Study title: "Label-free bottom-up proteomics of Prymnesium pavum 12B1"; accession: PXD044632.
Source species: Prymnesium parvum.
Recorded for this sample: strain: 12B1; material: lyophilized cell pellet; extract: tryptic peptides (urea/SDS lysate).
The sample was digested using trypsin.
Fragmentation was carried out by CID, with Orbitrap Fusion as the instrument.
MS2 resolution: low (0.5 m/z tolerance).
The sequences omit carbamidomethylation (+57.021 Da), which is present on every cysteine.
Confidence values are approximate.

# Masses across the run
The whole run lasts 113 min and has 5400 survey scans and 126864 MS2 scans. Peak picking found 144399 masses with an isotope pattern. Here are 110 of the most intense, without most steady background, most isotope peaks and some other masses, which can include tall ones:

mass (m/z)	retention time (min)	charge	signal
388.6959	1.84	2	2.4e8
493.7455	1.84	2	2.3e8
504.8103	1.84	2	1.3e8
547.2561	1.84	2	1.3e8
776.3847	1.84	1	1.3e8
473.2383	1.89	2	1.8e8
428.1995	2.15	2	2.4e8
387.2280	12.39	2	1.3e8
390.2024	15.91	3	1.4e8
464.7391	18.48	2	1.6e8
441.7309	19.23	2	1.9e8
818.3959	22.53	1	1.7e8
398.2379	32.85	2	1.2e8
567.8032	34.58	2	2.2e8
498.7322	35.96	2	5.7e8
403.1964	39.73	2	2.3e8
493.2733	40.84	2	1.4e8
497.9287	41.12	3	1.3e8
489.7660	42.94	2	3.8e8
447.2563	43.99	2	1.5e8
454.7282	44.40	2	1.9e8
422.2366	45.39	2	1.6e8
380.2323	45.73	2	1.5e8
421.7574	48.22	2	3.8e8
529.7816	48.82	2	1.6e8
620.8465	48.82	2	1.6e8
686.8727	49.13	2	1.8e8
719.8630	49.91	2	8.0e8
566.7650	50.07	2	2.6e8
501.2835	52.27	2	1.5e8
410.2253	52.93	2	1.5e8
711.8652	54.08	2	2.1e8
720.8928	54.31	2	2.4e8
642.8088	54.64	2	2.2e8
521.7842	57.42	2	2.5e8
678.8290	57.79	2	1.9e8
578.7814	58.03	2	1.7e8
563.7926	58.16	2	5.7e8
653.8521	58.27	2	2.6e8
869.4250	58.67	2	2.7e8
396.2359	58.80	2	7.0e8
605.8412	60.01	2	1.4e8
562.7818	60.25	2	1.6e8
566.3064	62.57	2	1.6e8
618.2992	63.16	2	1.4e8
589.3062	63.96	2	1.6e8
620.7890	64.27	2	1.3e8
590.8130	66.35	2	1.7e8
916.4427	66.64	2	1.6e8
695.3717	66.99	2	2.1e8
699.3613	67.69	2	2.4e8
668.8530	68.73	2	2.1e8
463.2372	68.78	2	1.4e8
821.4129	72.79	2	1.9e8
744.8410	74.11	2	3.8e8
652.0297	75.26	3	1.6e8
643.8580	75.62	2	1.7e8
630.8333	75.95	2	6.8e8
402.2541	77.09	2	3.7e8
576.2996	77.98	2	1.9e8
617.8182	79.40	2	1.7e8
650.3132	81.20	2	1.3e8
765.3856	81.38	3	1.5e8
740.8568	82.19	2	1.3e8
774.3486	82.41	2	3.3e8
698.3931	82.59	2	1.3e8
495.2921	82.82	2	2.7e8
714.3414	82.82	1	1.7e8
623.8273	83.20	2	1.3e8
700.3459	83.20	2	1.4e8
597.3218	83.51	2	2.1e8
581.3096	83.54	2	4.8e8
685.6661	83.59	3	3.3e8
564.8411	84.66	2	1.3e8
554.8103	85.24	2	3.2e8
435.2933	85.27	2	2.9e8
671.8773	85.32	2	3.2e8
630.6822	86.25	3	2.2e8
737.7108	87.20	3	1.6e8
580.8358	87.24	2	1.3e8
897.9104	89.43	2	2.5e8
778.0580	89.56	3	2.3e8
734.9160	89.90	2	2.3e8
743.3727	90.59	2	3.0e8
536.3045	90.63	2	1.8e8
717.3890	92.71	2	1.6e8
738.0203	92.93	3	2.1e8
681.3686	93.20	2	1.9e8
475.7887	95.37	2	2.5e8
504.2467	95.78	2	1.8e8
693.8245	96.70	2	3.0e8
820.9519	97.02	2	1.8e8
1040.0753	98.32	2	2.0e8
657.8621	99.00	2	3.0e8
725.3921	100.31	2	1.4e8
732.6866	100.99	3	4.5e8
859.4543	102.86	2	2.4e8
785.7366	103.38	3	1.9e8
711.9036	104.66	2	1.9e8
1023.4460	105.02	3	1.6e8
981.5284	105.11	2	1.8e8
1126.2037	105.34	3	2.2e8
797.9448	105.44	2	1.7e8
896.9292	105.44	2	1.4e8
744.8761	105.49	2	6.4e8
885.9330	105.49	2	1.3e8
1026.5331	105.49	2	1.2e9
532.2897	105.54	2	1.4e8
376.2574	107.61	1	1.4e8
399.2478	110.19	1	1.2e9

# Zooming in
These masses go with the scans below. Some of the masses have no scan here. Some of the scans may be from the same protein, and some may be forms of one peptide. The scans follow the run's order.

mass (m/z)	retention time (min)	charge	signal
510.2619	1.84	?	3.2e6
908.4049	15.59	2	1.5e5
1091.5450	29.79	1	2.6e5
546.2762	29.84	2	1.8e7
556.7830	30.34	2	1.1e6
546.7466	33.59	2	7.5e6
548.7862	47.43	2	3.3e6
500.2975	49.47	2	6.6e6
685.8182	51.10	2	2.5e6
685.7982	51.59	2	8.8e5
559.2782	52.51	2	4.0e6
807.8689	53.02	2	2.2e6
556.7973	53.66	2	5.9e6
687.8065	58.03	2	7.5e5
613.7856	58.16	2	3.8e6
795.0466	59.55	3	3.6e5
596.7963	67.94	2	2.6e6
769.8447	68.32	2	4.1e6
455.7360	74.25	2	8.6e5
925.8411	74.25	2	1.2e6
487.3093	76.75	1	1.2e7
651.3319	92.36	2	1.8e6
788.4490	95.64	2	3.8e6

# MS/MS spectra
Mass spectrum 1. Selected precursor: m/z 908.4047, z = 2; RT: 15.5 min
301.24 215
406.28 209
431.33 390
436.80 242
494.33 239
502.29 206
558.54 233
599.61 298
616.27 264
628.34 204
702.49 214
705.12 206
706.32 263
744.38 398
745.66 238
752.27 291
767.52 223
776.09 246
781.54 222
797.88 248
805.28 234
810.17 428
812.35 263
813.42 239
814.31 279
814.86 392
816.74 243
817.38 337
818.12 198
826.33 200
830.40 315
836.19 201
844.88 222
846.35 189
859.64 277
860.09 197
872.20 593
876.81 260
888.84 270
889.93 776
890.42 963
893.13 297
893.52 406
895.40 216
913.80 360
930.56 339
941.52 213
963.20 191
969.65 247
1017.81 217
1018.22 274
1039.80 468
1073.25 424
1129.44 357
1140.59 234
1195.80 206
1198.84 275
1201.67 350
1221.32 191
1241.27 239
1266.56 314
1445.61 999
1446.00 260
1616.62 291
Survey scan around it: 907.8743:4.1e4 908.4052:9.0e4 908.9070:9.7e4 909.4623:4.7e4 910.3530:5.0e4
Peak identities: 301.24 y3 | 558.54 y5 | 702.49 y7 | 781.54 b8-NH3 | 817.38 y8 | 895.40 b9-NH3 | 1018.22 y10 | 1201.67 b12 | 1445.61 y14
Matches: {"ANGQPQTTNSDSGQEPGK": "50%", "none of these": "50%"}

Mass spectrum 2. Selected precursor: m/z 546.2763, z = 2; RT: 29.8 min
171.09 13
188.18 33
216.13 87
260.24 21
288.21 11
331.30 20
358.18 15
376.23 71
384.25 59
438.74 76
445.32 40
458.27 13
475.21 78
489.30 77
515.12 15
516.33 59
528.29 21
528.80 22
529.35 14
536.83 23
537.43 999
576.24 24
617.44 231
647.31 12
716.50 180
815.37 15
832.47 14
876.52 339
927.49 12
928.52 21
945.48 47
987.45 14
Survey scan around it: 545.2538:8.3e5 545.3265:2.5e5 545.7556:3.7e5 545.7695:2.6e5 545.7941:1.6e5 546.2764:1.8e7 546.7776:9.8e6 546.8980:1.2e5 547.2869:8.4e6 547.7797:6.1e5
Peak identities: 188.18 a2 | 216.13 b2 | 260.24 y2 | 331.30 y3 | 358.18 b3-H2O | 376.23 b3 | 438.74 y8 2+ | 445.32 y4 | 475.21 b4 | 489.30 y9 2+ | 516.33 y5 | 537.43 precursor-H2O 2+ | 576.24 b5 | 617.44 y6 | 647.31 b6 | 716.50 y7 | 815.37 b8-NH3 | 832.47 b8 | 876.52 y8 | 927.49 b9-H2O | 928.52 b9-NH3 | 945.48 b9
Matches: {"NTCVTANAIK": "99%"}

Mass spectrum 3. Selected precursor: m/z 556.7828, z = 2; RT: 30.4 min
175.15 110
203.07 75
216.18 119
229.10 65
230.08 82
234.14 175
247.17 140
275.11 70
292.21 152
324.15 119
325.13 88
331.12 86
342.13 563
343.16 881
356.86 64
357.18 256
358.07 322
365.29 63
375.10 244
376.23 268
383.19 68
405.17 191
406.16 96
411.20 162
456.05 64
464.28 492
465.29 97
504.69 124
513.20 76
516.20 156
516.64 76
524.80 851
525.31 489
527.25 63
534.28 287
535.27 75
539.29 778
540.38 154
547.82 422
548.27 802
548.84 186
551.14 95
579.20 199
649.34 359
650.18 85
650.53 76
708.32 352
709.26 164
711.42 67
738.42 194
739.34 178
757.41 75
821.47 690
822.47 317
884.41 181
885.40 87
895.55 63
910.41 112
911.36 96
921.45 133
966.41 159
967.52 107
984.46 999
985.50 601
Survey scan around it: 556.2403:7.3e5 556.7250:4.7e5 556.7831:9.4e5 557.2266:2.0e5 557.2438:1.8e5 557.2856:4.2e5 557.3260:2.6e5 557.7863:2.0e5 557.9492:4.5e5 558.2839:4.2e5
Peak identities: 275.11 b2-NH3 | 292.21 b2 | 365.29 y3 | 405.17 b3 | 411.20 y7 2+ | 464.28 y4 | 465.29 y4 isotope | 516.20 b4-H2O | 534.28 b4 | 535.27 b4 isotope | 548.27 precursor-H2O 2+ | 579.20 y5 | 649.34 b5 | 650.18 b5 isotope | 708.32 y6 | 709.26 y6 isotope | 821.47 y7 | 822.47 y7 isotope | 895.55 b7 | 966.41 b8 | 967.52 b8 isotope | 984.46 y8 | 985.50 y8 isotope
Matches: {"KYLEDVM[Oxidation]AK": "99%"}

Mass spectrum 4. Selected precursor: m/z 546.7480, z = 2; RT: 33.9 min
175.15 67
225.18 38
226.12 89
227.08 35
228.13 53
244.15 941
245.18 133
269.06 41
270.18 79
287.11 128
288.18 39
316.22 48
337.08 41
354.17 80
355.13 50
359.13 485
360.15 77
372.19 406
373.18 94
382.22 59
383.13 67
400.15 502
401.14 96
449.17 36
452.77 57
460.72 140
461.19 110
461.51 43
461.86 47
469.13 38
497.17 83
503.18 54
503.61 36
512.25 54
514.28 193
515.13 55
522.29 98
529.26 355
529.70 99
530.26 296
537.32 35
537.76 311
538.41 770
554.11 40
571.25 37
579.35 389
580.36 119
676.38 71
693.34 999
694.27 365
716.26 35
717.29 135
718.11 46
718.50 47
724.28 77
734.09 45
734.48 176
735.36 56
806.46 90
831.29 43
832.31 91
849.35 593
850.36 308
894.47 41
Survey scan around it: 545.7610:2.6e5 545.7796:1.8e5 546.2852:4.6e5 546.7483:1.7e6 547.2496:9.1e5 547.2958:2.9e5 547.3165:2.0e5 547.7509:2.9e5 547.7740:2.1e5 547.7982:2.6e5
Peak identities: 226.12 y2-H2O | 244.15 y2 | 269.06 b3-H2O | 270.18 b3-NH3 | 287.11 b3 | 359.13 y3 | 360.15 y3 isotope | 372.19 a4 | 382.22 b4-H2O | 383.13 b4-NH3 | 400.15 b4 | 401.14 b4 isotope | 460.72 y8 2+ | 497.17 b5-NH3 | 514.28 b5 | 515.13 b5 isotope | 522.29 y4 | 537.76 precursor-H2O 2+ | 571.25 b6 | 579.35 y5 | 580.36 y5 isotope | 676.38 y6-NH3 | 693.34 y6 | 694.27 y6 isotope | 716.26 b7-H2O | 717.29 b7-NH3 | 718.11 b7-NH3 isotope | 806.46 y7 | 831.29 b8-H2O | 832.31 b8-NH3 | 849.35 b8 | 850.36 b8 isotope
Matches: {"GDNINGYDPK": "99%"}

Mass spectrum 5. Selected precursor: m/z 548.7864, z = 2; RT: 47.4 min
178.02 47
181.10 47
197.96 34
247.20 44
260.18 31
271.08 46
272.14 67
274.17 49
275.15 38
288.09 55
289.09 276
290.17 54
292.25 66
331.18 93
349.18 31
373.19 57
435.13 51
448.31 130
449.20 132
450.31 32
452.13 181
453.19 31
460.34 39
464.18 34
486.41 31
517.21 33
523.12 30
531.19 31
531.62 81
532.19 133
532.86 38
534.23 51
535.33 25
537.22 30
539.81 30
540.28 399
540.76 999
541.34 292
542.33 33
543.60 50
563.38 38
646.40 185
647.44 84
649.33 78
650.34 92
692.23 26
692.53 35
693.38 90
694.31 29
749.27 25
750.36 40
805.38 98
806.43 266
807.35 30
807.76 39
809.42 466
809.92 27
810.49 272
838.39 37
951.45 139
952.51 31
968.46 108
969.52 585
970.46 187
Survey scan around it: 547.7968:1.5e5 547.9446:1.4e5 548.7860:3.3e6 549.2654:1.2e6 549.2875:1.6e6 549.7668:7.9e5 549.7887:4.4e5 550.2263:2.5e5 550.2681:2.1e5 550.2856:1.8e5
Against scan 3, this peptide measures about 15.99 Da lighter. Shared peaks include scan 3's b2, b4 and b5. Moved by the same mass: scan 3's y3 to 349.18, y4 to 448.31, y5 to 563.38, y7 to 805.38, y8 to 968.46.
Peak identities: 274.17 b2-H2O | 292.25 b2 | 331.18 y3-H2O | 349.18 y3 | 448.31 y4 | 517.21 b4-NH3 | 534.23 b4 | 540.28 precursor-H2O 2+ | 540.76 precursor-NH3 2+ | 563.38 y5 | 649.33 b5 | 805.38 y7 | 951.45 y8-NH3 | 952.51 y8-NH3 isotope | 968.46 y8
Matches: {"KYLEDVMAK": "90%"}

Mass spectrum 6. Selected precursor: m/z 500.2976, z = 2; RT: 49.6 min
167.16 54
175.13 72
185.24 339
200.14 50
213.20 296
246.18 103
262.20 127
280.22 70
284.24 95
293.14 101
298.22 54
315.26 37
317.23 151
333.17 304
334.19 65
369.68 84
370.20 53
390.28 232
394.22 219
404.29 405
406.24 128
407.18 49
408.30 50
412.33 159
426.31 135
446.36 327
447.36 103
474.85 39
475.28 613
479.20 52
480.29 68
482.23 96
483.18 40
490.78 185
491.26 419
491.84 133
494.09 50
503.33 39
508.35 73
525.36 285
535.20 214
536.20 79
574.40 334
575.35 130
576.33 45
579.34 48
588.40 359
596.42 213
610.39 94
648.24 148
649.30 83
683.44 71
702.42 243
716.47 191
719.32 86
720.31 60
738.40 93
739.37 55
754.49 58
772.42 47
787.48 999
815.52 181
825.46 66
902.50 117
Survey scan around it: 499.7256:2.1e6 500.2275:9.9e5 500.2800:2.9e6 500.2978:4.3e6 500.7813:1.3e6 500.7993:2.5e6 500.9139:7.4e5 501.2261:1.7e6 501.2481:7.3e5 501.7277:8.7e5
Peak identities: 175.13 y1 | 185.24 a2 | 213.20 b2 | 246.18 y2 | 284.24 b3 | 317.23 y3 | 394.22 b4-H2O or y8 2+ | 404.29 y4 | 412.33 b4 | 475.28 y5 | 491.26 precursor-H2O 2+ | 508.35 b5-NH3 | 525.36 b5 | 579.34 b6-NH3 | 588.40 y6 | 596.42 b6 | 683.44 b7 | 716.47 y7 | 754.49 b8 | 787.48 y8 | 825.46 b9
Matches: {"LVAQLASAAR": "99%"}

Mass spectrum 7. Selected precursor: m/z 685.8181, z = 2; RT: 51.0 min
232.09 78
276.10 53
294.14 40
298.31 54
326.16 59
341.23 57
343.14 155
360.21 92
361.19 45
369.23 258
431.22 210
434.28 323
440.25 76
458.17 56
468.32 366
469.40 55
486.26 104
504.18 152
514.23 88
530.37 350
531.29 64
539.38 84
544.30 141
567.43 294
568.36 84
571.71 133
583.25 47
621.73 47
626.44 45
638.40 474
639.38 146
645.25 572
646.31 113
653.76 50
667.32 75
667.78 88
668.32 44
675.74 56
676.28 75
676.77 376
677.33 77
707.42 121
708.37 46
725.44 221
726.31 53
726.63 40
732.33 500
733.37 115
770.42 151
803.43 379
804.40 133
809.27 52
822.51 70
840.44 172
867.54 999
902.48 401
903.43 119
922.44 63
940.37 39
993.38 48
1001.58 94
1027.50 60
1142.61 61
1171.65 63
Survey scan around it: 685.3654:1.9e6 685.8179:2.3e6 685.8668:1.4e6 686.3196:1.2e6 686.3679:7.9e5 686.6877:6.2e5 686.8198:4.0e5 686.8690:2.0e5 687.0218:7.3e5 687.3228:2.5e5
Peak identities: 232.09 y2 | 326.16 b3-H2O | 343.14 y3-NH3 | 360.21 y3 | 431.22 y4 | 434.28 y8 2+ | 486.26 b4-H2O | 504.18 b4 | 514.23 y9 2+ | 544.30 y5 | 571.71 y10 2+ | 583.25 b5-H2O | 676.77 precursor-H2O 2+ | 770.42 y7 | 809.27 b7-H2O | 867.54 y8 | 922.44 b8-H2O | 940.37 b8 | 993.38 b9-H2O | 1027.50 y9 | 1142.61 y10
Matches: {"EVDCPPELAQGR": "99%"}

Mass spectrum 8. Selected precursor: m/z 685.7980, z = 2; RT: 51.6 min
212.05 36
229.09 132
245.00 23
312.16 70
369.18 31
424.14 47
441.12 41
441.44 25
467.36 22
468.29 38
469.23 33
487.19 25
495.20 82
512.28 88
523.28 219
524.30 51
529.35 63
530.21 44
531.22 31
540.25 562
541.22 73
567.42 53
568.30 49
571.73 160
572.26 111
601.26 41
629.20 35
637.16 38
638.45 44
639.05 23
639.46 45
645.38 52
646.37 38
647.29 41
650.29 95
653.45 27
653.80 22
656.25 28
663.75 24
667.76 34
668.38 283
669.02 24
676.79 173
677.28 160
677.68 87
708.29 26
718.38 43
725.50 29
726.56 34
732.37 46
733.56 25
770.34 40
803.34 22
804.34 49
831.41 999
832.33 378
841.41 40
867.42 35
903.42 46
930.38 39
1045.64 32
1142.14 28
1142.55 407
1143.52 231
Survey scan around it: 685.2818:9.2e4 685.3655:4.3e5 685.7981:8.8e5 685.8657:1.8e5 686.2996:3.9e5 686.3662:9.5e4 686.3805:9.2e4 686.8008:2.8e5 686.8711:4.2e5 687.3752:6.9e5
Peak identities: 212.05 b2-NH3 | 229.09 b2 | 424.14 b4-NH3 | 441.12 b4 | 512.28 a5 | 523.28 b5-NH3 or y9 2+ | 540.25 b5 | 541.22 b5 isotope | 571.73 y10 2+ | 637.16 b6 | 647.29 y5 | 676.79 precursor-H2O 2+ | 831.41 y7 | 832.33 y7 isotope | 930.38 y8 | 1142.55 y10 | 1143.52 y10 isotope
Matches: {"NNPDVPSETNFH": "99%"}

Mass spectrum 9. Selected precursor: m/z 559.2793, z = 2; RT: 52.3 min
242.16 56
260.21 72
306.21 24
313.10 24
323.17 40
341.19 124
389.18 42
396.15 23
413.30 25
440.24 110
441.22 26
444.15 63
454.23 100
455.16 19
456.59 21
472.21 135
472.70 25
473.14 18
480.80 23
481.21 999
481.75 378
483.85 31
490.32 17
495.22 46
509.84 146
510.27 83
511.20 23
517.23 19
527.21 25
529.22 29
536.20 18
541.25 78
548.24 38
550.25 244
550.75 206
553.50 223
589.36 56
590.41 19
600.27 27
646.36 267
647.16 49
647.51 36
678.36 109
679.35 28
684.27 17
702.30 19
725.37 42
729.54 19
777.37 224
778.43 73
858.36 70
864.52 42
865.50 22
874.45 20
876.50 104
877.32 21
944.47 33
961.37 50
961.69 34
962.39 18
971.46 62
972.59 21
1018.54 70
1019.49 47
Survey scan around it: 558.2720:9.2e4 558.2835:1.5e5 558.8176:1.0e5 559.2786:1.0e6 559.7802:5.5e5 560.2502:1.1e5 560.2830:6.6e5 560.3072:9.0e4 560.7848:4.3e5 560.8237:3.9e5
Peak identities: 242.16 y2-H2O | 260.21 y2 | 313.10 a4 | 323.17 b4-H2O | 341.19 b4 | 454.23 b5-H2O | 472.21 b5 | 481.21 y9 2+ | 509.84 y10 2+ | 529.22 b6 | 550.25 precursor-H2O 2+ | 589.36 y5 | 590.41 y5 isotope | 600.27 b7 | 646.36 y6 | 647.16 y6 isotope | 777.37 y7 | 778.43 y7 isotope | 858.36 b9 | 864.52 y8 | 865.50 y8 isotope | 944.47 y9-NH3 | 971.46 b10 | 972.59 b10 isotope | 1018.54 y10 | 1019.49 y10 isotope
Matches: {"VGPSMGAEELK": "99%"}

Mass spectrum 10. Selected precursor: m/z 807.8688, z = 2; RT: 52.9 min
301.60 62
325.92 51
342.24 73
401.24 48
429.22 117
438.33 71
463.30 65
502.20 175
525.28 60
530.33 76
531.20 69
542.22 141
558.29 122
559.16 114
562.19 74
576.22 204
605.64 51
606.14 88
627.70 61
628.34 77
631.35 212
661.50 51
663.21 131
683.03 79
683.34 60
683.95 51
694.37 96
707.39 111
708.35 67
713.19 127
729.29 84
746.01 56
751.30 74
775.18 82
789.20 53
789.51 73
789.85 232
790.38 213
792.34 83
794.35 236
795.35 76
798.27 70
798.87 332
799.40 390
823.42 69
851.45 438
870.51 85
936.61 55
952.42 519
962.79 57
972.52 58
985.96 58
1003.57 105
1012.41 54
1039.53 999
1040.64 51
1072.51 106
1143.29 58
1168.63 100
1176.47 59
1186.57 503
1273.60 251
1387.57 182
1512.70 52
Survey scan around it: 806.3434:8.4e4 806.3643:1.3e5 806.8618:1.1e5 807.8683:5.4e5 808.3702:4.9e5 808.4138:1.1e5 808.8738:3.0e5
Peak identities: 342.24 b3 | 401.24 a4 | 429.22 b4 | 502.20 y5 | 558.29 b5-H2O | 576.22 b5 | 628.34 y12-H2O 2+ | 631.35 y6 | 663.21 b6 | 694.37 y13 2+ | 751.30 y14 2+ | 794.35 y7 | 795.35 y7 isotope | 798.87 precursor-H2O 2+ | 851.45 y8 | 952.42 y9 | 1039.53 y10 | 1040.64 y10 isotope | 1186.57 y11 | 1273.60 y12 | 1387.57 y13
Matches: {"LNNSFSTGYESNGPK": "99%"}

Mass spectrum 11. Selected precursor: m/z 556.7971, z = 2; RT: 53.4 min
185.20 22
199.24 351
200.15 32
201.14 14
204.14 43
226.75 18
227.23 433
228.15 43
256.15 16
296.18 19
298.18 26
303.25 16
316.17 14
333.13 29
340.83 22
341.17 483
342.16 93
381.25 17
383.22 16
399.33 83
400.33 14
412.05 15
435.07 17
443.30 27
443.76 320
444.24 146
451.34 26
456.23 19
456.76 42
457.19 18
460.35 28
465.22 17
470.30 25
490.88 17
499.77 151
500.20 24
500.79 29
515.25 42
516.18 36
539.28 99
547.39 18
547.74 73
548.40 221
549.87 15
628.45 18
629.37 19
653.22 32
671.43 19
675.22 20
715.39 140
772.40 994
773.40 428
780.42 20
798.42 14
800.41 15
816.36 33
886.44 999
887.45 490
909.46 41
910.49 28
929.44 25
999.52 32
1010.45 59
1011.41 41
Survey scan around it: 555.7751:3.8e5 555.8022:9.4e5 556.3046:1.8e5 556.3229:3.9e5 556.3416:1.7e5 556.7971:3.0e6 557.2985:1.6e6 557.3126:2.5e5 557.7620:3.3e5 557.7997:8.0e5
Peak identities: 199.24 a2 | 204.14 y2 | 227.23 b2 | 333.13 y3 | 341.17 b3 | 443.76 y8 2+ | 500.20 y9 2+ | 547.74 precursor-H2O 2+ | 772.40 y7 | 773.40 y7 isotope | 780.42 b7 | 886.44 y8 | 887.45 y8 isotope | 909.46 b8 | 910.49 b8 isotope | 999.52 y9
Matches: {"ILNPDNIEGK": "99%"}

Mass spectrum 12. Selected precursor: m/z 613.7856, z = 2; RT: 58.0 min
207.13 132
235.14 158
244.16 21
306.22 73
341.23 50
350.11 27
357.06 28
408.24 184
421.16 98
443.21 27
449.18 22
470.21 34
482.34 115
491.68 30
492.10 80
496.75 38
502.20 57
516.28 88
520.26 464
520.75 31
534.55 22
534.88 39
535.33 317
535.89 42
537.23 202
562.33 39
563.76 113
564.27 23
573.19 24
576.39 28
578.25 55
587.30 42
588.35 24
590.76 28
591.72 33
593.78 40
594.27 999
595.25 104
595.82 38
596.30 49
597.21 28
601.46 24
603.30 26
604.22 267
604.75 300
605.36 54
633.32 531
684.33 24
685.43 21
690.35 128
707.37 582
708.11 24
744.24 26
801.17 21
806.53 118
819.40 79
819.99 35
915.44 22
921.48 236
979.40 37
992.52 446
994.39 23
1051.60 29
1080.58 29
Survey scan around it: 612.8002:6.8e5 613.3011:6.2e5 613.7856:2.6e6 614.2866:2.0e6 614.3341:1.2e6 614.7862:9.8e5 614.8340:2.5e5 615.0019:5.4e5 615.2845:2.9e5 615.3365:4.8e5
Peak identities: 207.13 a2 | 235.14 b2 | 306.22 b3 | 408.24 y3 | 421.16 b4 | 496.75 y9 2+ | 502.20 b5-H2O | 520.26 b5 | 537.23 y4 | 578.25 y10 2+ | 594.27 y5 | 595.25 y5 isotope | 604.75 precursor-H2O 2+ | 633.32 b6 | 690.35 b7 | 707.37 y6 | 806.53 y7 | 819.40 b8 | 921.48 y8 | 979.40 b9 | 992.52 y9 | 1080.58 b10
Matches: {"AYADVLGECTK": "99%"}

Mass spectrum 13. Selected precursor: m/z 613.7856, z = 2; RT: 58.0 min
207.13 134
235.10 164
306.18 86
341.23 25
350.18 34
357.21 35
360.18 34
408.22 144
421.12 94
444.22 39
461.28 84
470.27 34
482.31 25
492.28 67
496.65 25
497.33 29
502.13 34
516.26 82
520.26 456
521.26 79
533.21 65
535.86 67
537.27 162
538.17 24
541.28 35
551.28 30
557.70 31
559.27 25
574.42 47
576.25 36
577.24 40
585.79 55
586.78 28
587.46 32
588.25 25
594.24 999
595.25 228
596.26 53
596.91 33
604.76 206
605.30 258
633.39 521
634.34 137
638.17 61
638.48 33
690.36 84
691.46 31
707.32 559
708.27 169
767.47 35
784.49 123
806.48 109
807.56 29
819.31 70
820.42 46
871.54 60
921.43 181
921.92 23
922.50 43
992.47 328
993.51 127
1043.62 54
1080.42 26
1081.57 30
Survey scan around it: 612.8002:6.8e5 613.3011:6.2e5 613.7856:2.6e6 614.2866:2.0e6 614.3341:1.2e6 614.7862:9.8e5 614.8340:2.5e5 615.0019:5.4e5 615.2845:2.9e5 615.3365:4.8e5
Same precursor as scan 12 and at about the same time. Recurring here: that scan's b10, y3, y4, y5, y6, y7, y8 and y9.
Peak identities: 207.13 a2 | 235.10 b2 | 306.18 b3 | 408.22 y3 | 421.12 b4 | 461.28 y8 2+ | 492.28 a5 | 520.26 b5 | 521.26 b5 isotope | 537.27 y4 | 538.17 y4 isotope | 576.25 y5-H2O | 577.24 y5-NH3 | 594.24 y5 | 595.25 y5 isotope | 604.76 precursor-H2O 2+ | 633.39 b6 | 634.34 b6 isotope | 690.36 b7 | 691.46 b7 isotope | 707.32 y6 | 708.27 y6 isotope | 806.48 y7 | 807.56 y7 isotope | 819.31 b8 | 820.42 b8 isotope | 921.43 y8 | 992.47 y9 | 993.51 y9 isotope | 1080.42 b10
Matches: {"AYADVLGECTK": "99%"}

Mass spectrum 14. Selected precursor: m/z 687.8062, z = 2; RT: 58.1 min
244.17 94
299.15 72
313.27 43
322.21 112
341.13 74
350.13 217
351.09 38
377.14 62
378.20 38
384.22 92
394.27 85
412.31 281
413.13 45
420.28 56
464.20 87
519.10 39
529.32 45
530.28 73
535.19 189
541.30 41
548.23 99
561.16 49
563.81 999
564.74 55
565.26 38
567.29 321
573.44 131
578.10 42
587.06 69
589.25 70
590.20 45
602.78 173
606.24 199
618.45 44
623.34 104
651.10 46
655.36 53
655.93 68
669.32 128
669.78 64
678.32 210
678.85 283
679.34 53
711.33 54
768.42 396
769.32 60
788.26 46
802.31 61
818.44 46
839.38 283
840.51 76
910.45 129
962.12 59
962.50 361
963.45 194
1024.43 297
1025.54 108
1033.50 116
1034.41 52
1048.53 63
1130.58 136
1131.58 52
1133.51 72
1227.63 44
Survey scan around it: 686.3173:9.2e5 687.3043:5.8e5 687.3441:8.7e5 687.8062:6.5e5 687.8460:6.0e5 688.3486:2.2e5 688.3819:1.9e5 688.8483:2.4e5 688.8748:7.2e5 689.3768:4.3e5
Peak identities: 322.21 a2 | 350.13 b2 | 351.09 b2 isotope | 420.28 y9 2+ | 464.20 b3 | 530.28 y6-H2O | 535.19 b4 | 548.23 y6 | 589.25 b5-NH3 | 606.24 b5 | 678.32 precursor-H2O 2+ | 711.33 y7 | 768.42 y8 | 769.32 y8 isotope | 839.38 y9 | 840.51 y9 isotope | 910.45 y10 | 1024.43 y11 | 1025.54 y11 isotope | 1227.63 b12
Matches: {"YWNAAGYDASGAK at M+1": "99%"}

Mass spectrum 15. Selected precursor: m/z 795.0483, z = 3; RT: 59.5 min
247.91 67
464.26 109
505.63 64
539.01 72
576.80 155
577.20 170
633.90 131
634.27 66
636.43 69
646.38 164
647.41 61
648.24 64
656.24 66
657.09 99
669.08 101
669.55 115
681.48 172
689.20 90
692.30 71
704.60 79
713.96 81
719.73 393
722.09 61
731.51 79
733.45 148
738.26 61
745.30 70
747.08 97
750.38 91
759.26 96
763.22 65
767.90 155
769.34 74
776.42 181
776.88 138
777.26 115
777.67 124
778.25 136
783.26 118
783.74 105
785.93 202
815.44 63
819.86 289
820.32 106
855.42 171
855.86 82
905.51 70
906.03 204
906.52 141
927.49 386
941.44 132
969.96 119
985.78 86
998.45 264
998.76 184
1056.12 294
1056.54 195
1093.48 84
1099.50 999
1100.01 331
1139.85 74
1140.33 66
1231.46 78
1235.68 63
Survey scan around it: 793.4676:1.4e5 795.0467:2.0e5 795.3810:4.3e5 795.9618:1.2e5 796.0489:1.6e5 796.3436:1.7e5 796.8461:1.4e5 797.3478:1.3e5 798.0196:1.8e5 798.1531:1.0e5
Peak identities: 576.80 y11 2+ | 633.90 y12 2+ | 646.38 y6 | 647.41 y6 isotope | 669.55 y13 2+ | 704.60 y22 3+ | 719.73 y14 2+ | 733.45 y23 3+ | 745.30 b9 | 759.26 y7 | 776.42 y15 2+ | 815.44 b10-NH3 | 819.86 y16 2+ | 855.42 y17 2+ | 906.03 y18 2+ | 927.49 y9 | 941.44 y19 2+ | 969.96 y20 2+ | 998.45 y21 2+ | 1056.12 y22 2+ | 1099.50 y23 2+ | 1231.46 b14
Matches: {"NASDGGATASITANPQPAIGYHGGR": "99%"}

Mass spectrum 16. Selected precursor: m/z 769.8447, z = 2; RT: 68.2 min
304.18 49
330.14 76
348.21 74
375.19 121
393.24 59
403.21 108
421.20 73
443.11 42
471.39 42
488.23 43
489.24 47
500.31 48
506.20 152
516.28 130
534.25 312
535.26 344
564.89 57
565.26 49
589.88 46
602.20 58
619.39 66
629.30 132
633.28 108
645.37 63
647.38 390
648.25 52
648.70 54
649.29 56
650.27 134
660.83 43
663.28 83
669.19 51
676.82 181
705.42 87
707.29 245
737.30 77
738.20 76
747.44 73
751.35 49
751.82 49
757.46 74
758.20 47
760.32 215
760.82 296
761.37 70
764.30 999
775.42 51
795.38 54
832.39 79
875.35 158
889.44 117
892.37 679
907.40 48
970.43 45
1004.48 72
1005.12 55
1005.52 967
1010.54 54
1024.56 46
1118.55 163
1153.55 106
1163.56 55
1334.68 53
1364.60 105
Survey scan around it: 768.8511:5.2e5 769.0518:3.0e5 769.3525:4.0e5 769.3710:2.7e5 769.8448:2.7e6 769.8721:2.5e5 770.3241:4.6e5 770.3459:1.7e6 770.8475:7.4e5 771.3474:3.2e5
Peak identities: 304.18 y2 | 375.19 y3 | 393.24 a4 | 403.21 b4-H2O | 421.20 b4 | 506.20 a5 | 516.28 b5-H2O | 534.25 b5 | 535.26 y4 | 619.39 a6 | 629.30 b6-H2O | 633.28 y5-NH3 or y11 2+ | 647.38 b6 | 648.25 b6 isotope | 650.27 y5 | 676.82 y12 2+ | 707.29 y6 | 747.44 a7 | 757.46 b7-H2O | 760.82 precursor-H2O 2+ | 764.30 y7 | 775.42 b7 | 832.39 b8 | 875.35 y8-NH3 | 889.44 b9 | 892.37 y8 | 1004.48 b10 | 1005.52 y9 | 1118.55 y10 | 1334.68 y12-H2O | 1364.60 b13
Matches: {"GESFILQGGDCAER": "99%"}

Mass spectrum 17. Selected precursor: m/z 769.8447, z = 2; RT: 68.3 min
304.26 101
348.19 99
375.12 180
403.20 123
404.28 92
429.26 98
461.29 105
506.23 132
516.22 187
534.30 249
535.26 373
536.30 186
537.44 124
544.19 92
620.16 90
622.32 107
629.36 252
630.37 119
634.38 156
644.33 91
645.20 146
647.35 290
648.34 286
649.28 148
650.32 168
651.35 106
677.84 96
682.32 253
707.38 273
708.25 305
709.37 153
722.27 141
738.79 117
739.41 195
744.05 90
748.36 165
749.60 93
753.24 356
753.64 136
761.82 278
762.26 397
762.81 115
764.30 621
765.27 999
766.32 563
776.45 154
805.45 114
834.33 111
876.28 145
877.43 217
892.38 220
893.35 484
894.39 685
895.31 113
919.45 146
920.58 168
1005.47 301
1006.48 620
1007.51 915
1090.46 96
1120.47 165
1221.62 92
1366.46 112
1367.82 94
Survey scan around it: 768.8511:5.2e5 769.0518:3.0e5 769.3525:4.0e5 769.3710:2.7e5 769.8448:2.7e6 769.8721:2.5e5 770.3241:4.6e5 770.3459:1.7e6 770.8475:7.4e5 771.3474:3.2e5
Same precursor as scan 16 and at about the same time. The peaks in common include scan 16's y2, y3, y4, y5, y6, y7, y8 and y9.
Peak identities: 304.26 y2 | 375.12 y3 | 403.20 b4-H2O | 506.23 a5 | 516.22 b5-H2O | 534.30 b5 | 535.26 y4 | 629.36 b6-H2O | 630.37 b6-H2O isotope | 647.35 b6 | 650.32 y5 | 707.38 y6 | 764.30 y7 | 892.38 y8 | 1005.47 y9
Matches: {"GESFILQGGDCAER": "99%"}

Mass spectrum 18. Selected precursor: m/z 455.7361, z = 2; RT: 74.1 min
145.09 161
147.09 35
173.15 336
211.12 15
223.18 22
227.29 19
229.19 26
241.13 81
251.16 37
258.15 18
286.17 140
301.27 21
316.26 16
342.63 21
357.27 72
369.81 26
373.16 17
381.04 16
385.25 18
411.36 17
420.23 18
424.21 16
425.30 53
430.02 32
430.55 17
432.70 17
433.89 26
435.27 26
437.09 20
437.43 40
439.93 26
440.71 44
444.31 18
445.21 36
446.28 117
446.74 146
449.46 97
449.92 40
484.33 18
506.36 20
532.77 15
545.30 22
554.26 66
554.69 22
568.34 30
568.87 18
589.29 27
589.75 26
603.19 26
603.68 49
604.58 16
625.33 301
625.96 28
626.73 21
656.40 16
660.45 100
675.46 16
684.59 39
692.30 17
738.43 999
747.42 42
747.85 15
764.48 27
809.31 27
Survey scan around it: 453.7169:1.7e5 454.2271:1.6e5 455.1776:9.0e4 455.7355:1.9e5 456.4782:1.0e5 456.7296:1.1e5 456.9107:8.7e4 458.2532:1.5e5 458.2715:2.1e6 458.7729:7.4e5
Peak identities: 145.09 a2 | 147.09 y1 | 173.15 b2 | 286.17 b3 | 357.27 b4 | 369.81 y6 2+ | 425.30 y3 | 446.74 precursor-H2O 2+ | 554.26 y4 | 625.33 y5 | 738.43 y6 | 764.48 b7
Matches: {"TALAEFMK": "99%"}

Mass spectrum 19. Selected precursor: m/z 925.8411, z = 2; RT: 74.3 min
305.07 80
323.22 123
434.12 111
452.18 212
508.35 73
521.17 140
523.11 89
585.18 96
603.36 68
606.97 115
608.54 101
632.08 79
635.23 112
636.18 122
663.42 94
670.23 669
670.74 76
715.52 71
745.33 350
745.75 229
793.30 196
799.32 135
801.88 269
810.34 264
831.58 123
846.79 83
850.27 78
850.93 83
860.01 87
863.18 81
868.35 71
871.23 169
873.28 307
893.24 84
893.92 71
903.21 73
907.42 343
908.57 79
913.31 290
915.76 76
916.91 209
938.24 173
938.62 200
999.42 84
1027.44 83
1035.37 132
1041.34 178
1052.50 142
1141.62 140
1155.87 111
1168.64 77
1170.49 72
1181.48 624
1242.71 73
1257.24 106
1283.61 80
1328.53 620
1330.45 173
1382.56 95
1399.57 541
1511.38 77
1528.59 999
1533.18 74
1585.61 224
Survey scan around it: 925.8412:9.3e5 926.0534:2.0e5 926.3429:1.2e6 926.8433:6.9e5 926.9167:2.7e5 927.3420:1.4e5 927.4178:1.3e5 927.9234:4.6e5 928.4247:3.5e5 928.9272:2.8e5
Peak identities: 305.07 y3-H2O | 323.22 y3 | 434.12 y4-H2O | 452.18 y4 | 521.17 b4 | 523.11 y5 | 670.23 y6 | 799.32 y7 | 810.34 b6 | 913.31 y8 | 916.91 precursor-H2O 2+ | 938.24 b7 | 1035.37 b8-NH3 | 1041.34 y9 | 1052.50 b8 | 1170.49 y10 | 1181.48 b9 | 1328.53 b10 | 1330.45 y11 | 1382.56 b11-NH3 | 1399.57 b11 | 1528.59 b12 | 1585.61 b13
Matches: {"LYDECEQNEFAEGCS": "99%"}

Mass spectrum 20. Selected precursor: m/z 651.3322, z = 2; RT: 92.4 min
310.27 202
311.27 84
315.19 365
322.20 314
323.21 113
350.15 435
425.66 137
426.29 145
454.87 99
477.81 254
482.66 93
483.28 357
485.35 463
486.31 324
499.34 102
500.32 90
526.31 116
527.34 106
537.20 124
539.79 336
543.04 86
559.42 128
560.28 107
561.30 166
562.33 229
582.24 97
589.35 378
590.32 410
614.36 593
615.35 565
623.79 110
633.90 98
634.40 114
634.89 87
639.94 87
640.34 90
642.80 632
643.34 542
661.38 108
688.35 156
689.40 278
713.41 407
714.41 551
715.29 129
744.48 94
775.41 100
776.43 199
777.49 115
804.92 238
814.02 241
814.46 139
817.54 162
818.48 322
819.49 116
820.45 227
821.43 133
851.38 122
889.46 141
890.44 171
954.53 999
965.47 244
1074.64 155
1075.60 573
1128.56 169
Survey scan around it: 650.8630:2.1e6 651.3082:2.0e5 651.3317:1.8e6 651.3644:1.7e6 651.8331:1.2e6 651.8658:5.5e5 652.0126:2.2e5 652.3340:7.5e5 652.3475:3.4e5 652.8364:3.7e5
Peak identities: 310.27 a3 | 322.20 y2 | 485.35 y3 | 561.30 a6 | 589.35 b6 | 614.36 y4 | 688.35 b7 | 713.41 y5 | 817.54 b8 | 889.46 y7-H2O | 890.44 y7-NH3
Matches: {"[Gln->pyro-Glu]-QLLGGHVEYFR": "99%"}

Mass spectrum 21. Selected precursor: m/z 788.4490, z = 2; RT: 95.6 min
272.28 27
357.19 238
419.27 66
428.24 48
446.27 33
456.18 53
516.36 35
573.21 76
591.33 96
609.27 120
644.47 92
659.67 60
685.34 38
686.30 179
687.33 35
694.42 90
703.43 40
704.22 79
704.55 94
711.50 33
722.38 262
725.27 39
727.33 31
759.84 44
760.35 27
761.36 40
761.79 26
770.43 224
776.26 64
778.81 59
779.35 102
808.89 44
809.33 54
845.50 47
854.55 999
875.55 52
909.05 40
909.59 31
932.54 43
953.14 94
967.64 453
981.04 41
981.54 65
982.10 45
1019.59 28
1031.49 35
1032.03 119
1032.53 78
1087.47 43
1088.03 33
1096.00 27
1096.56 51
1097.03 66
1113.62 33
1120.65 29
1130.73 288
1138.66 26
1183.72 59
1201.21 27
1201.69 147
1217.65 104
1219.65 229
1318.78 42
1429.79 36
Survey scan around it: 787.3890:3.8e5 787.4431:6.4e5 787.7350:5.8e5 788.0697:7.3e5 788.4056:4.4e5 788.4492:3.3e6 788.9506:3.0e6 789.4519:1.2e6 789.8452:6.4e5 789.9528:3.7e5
Peak identities: 357.19 y3 | 428.24 b5-H2O | 446.27 b5 | 456.18 y4 | 591.33 b6-H2O | 609.27 b6 | 644.47 y6 | 694.42 a7 or y13-H2O 2+ | 703.43 y13 2+ | 722.38 b7 | 779.35 precursor-H2O 2+ | 854.55 y8 | 932.54 b9 | 967.64 y9 | 1019.59 b10 | 1113.62 y10-NH3 | 1120.65 b11 | 1130.73 y10 | 1201.69 b12-H2O | 1217.65 y11 | 1219.65 b12 | 1318.78 y12 | 1429.79 b14
Matches: {"GISTSYLPISTVPIK": "99%"}

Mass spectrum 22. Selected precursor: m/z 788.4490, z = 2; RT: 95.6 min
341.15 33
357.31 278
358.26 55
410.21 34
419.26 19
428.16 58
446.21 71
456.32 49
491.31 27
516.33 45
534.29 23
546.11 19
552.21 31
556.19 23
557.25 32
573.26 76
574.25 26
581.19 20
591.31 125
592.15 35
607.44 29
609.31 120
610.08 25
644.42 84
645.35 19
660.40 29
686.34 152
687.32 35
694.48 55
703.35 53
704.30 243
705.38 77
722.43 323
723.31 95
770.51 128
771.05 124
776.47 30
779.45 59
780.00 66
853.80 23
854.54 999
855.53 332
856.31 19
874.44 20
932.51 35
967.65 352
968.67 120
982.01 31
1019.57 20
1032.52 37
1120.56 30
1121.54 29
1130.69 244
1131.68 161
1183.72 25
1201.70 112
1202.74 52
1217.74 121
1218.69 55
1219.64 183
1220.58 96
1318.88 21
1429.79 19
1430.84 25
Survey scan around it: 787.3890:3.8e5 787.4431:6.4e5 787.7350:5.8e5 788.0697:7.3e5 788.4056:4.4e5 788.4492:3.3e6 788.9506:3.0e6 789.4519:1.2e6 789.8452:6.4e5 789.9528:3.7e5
Same precursor as scan 21 and at about the same time. Recurring here: scan 21's y4, y6, y8, y9, y10, y11, y12 and y13 2+.
Peak identities: 341.15 b4-H2O | 357.31 y3 | 358.26 y3 isotope | 428.16 b5-H2O | 446.21 b5 | 456.32 y4 | 591.31 b6-H2O | 592.15 b6-H2O isotope | 609.31 b6 | 644.42 y6 | 645.35 y6 isotope | 703.35 y13 2+ | 704.30 b7-H2O | 722.43 b7 | 723.31 b7 isotope | 779.45 precursor-H2O 2+ | 854.54 y8 | 855.53 y8 isotope | 932.51 b9 | 967.65 y9 | 968.67 y9 isotope | 1019.57 b10 | 1120.56 b11 | 1130.69 y10 | 1131.68 y10 isotope | 1201.70 b12-H2O | 1202.74 b12-H2O isotope | 1217.74 y11 | 1218.69 y11 isotope | 1219.64 b12 | 1220.58 b12 isotope | 1318.88 y12 | 1429.79 b14
Matches: {"GISTSYLPISTVPIK": "99%"}

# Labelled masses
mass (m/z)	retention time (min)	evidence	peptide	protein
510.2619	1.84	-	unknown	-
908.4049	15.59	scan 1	ANGQPQTTNSDSGQEPGK (only a guess)	Uncharacterized protein (A0AB34IFJ2), if the peptide is right
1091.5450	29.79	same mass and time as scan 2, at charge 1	NTCVTANAIK	60S ribosomal protein L17 (A0AB34JNP1)
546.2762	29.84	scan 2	NTCVTANAIK	60S ribosomal protein L17 (A0AB34JNP1)
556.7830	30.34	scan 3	KYLEDVM[Oxidation]AK	60S ribosomal protein L17 (A0AB34JNP1)
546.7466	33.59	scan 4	GDNINGYDPK	Phospho-2-dehydro-3-deoxyheptonate aldolase (A0AB34K1K0)
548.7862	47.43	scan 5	KYLEDVMAK	60S ribosomal protein L17 (A0AB34JNP1)
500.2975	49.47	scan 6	LVAQLASAAR	Phospho-2-dehydro-3-deoxyheptonate aldolase (A0AB34K1K0)
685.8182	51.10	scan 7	EVDCPPELAQGR	Uncharacterized protein (A0AB34K2S2)
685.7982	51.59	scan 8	NNPDVPSETNFH	Cilia- and flagella-associated protein 126 (A0AB34J673)
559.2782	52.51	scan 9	VGPSMGAEELK	Phospho-2-dehydro-3-deoxyheptonate aldolase (A0AB34K1K0)
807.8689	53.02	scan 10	LNNSFSTGYESNGPK	Cilia- and flagella-associated protein 126 (A0AB34J673)
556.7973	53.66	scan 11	ILNPDNIEGK	Phospho-2-dehydro-3-deoxyheptonate aldolase (A0AB34K1K0)
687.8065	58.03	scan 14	YWNAAGYDASGAK at M+1	Uncharacterized protein (A0AB34IFJ2)
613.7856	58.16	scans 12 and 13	AYADVLGECTK	Phospho-2-dehydro-3-deoxyheptonate aldolase (A0AB34K1K0)
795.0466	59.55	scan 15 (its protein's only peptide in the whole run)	NASDGGATASITANPQPAIGYHGGR	Serine/threonine-protein phosphatase 4 regulatory subunit 3-like central domain-containing protein (A0AB34JX00) (rests on one peptide)
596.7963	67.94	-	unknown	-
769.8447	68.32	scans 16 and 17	GESFILQGGDCAER	Phospho-2-dehydro-3-deoxyheptonate aldolase (A0AB34K1K0)
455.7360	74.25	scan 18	TALAEFMK	Uncharacterized protein (A0AB34IFJ2)
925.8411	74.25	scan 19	LYDECEQNEFAEGCS	Uncharacterized protein (A0AB34K2S2)
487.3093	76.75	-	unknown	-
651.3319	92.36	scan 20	[Gln->pyro-Glu]-QLLGGHVEYFR	Phospho-2-dehydro-3-deoxyheptonate aldolase (A0AB34K1K0)
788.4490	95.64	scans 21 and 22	GISTSYLPISTVPIK	Cilia- and flagella-associated protein 126 (A0AB34J673)

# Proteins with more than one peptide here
- Scans 2, 3 and 5: 2 peptides of 60S ribosomal protein L17 (AB1Y20_017522, A0AB34JNP1). These scans cover residues 28-37 and 46-54 of its 185 residues.
- Scans 4, 6, 9, 11, 12, 13, 16, 17 and 20: 7 peptides of Phospho-2-dehydro-3-deoxyheptonate aldolase (AB1Y20_015825, A0AB34K1K0). These scans cover residues 60-83, 146-155, 265-275, 285-295, 300-309 and 362-372 of its 442 residues.
- Scans 7 and 19: 2 peptides of Uncharacterized protein (AB1Y20_016148, A0AB34K2S2). These scans cover residues 62-73 and 200-214 of its 214 residues.
- Scans 8, 10, 21 and 22: 3 peptides of Cilia- and flagella-associated protein 126 (AB1Y20_004259, A0AB34J673). These scans cover residues 58-72 and 95-121 of its 121 residues.
- Scans 14 and 18: 2 peptides of Uncharacterized protein (AB1Y20_013925, A0AB34IFJ2). These scans cover residues 275-282 and 569-581 of its 829 residues. Scan 1 may belong here too.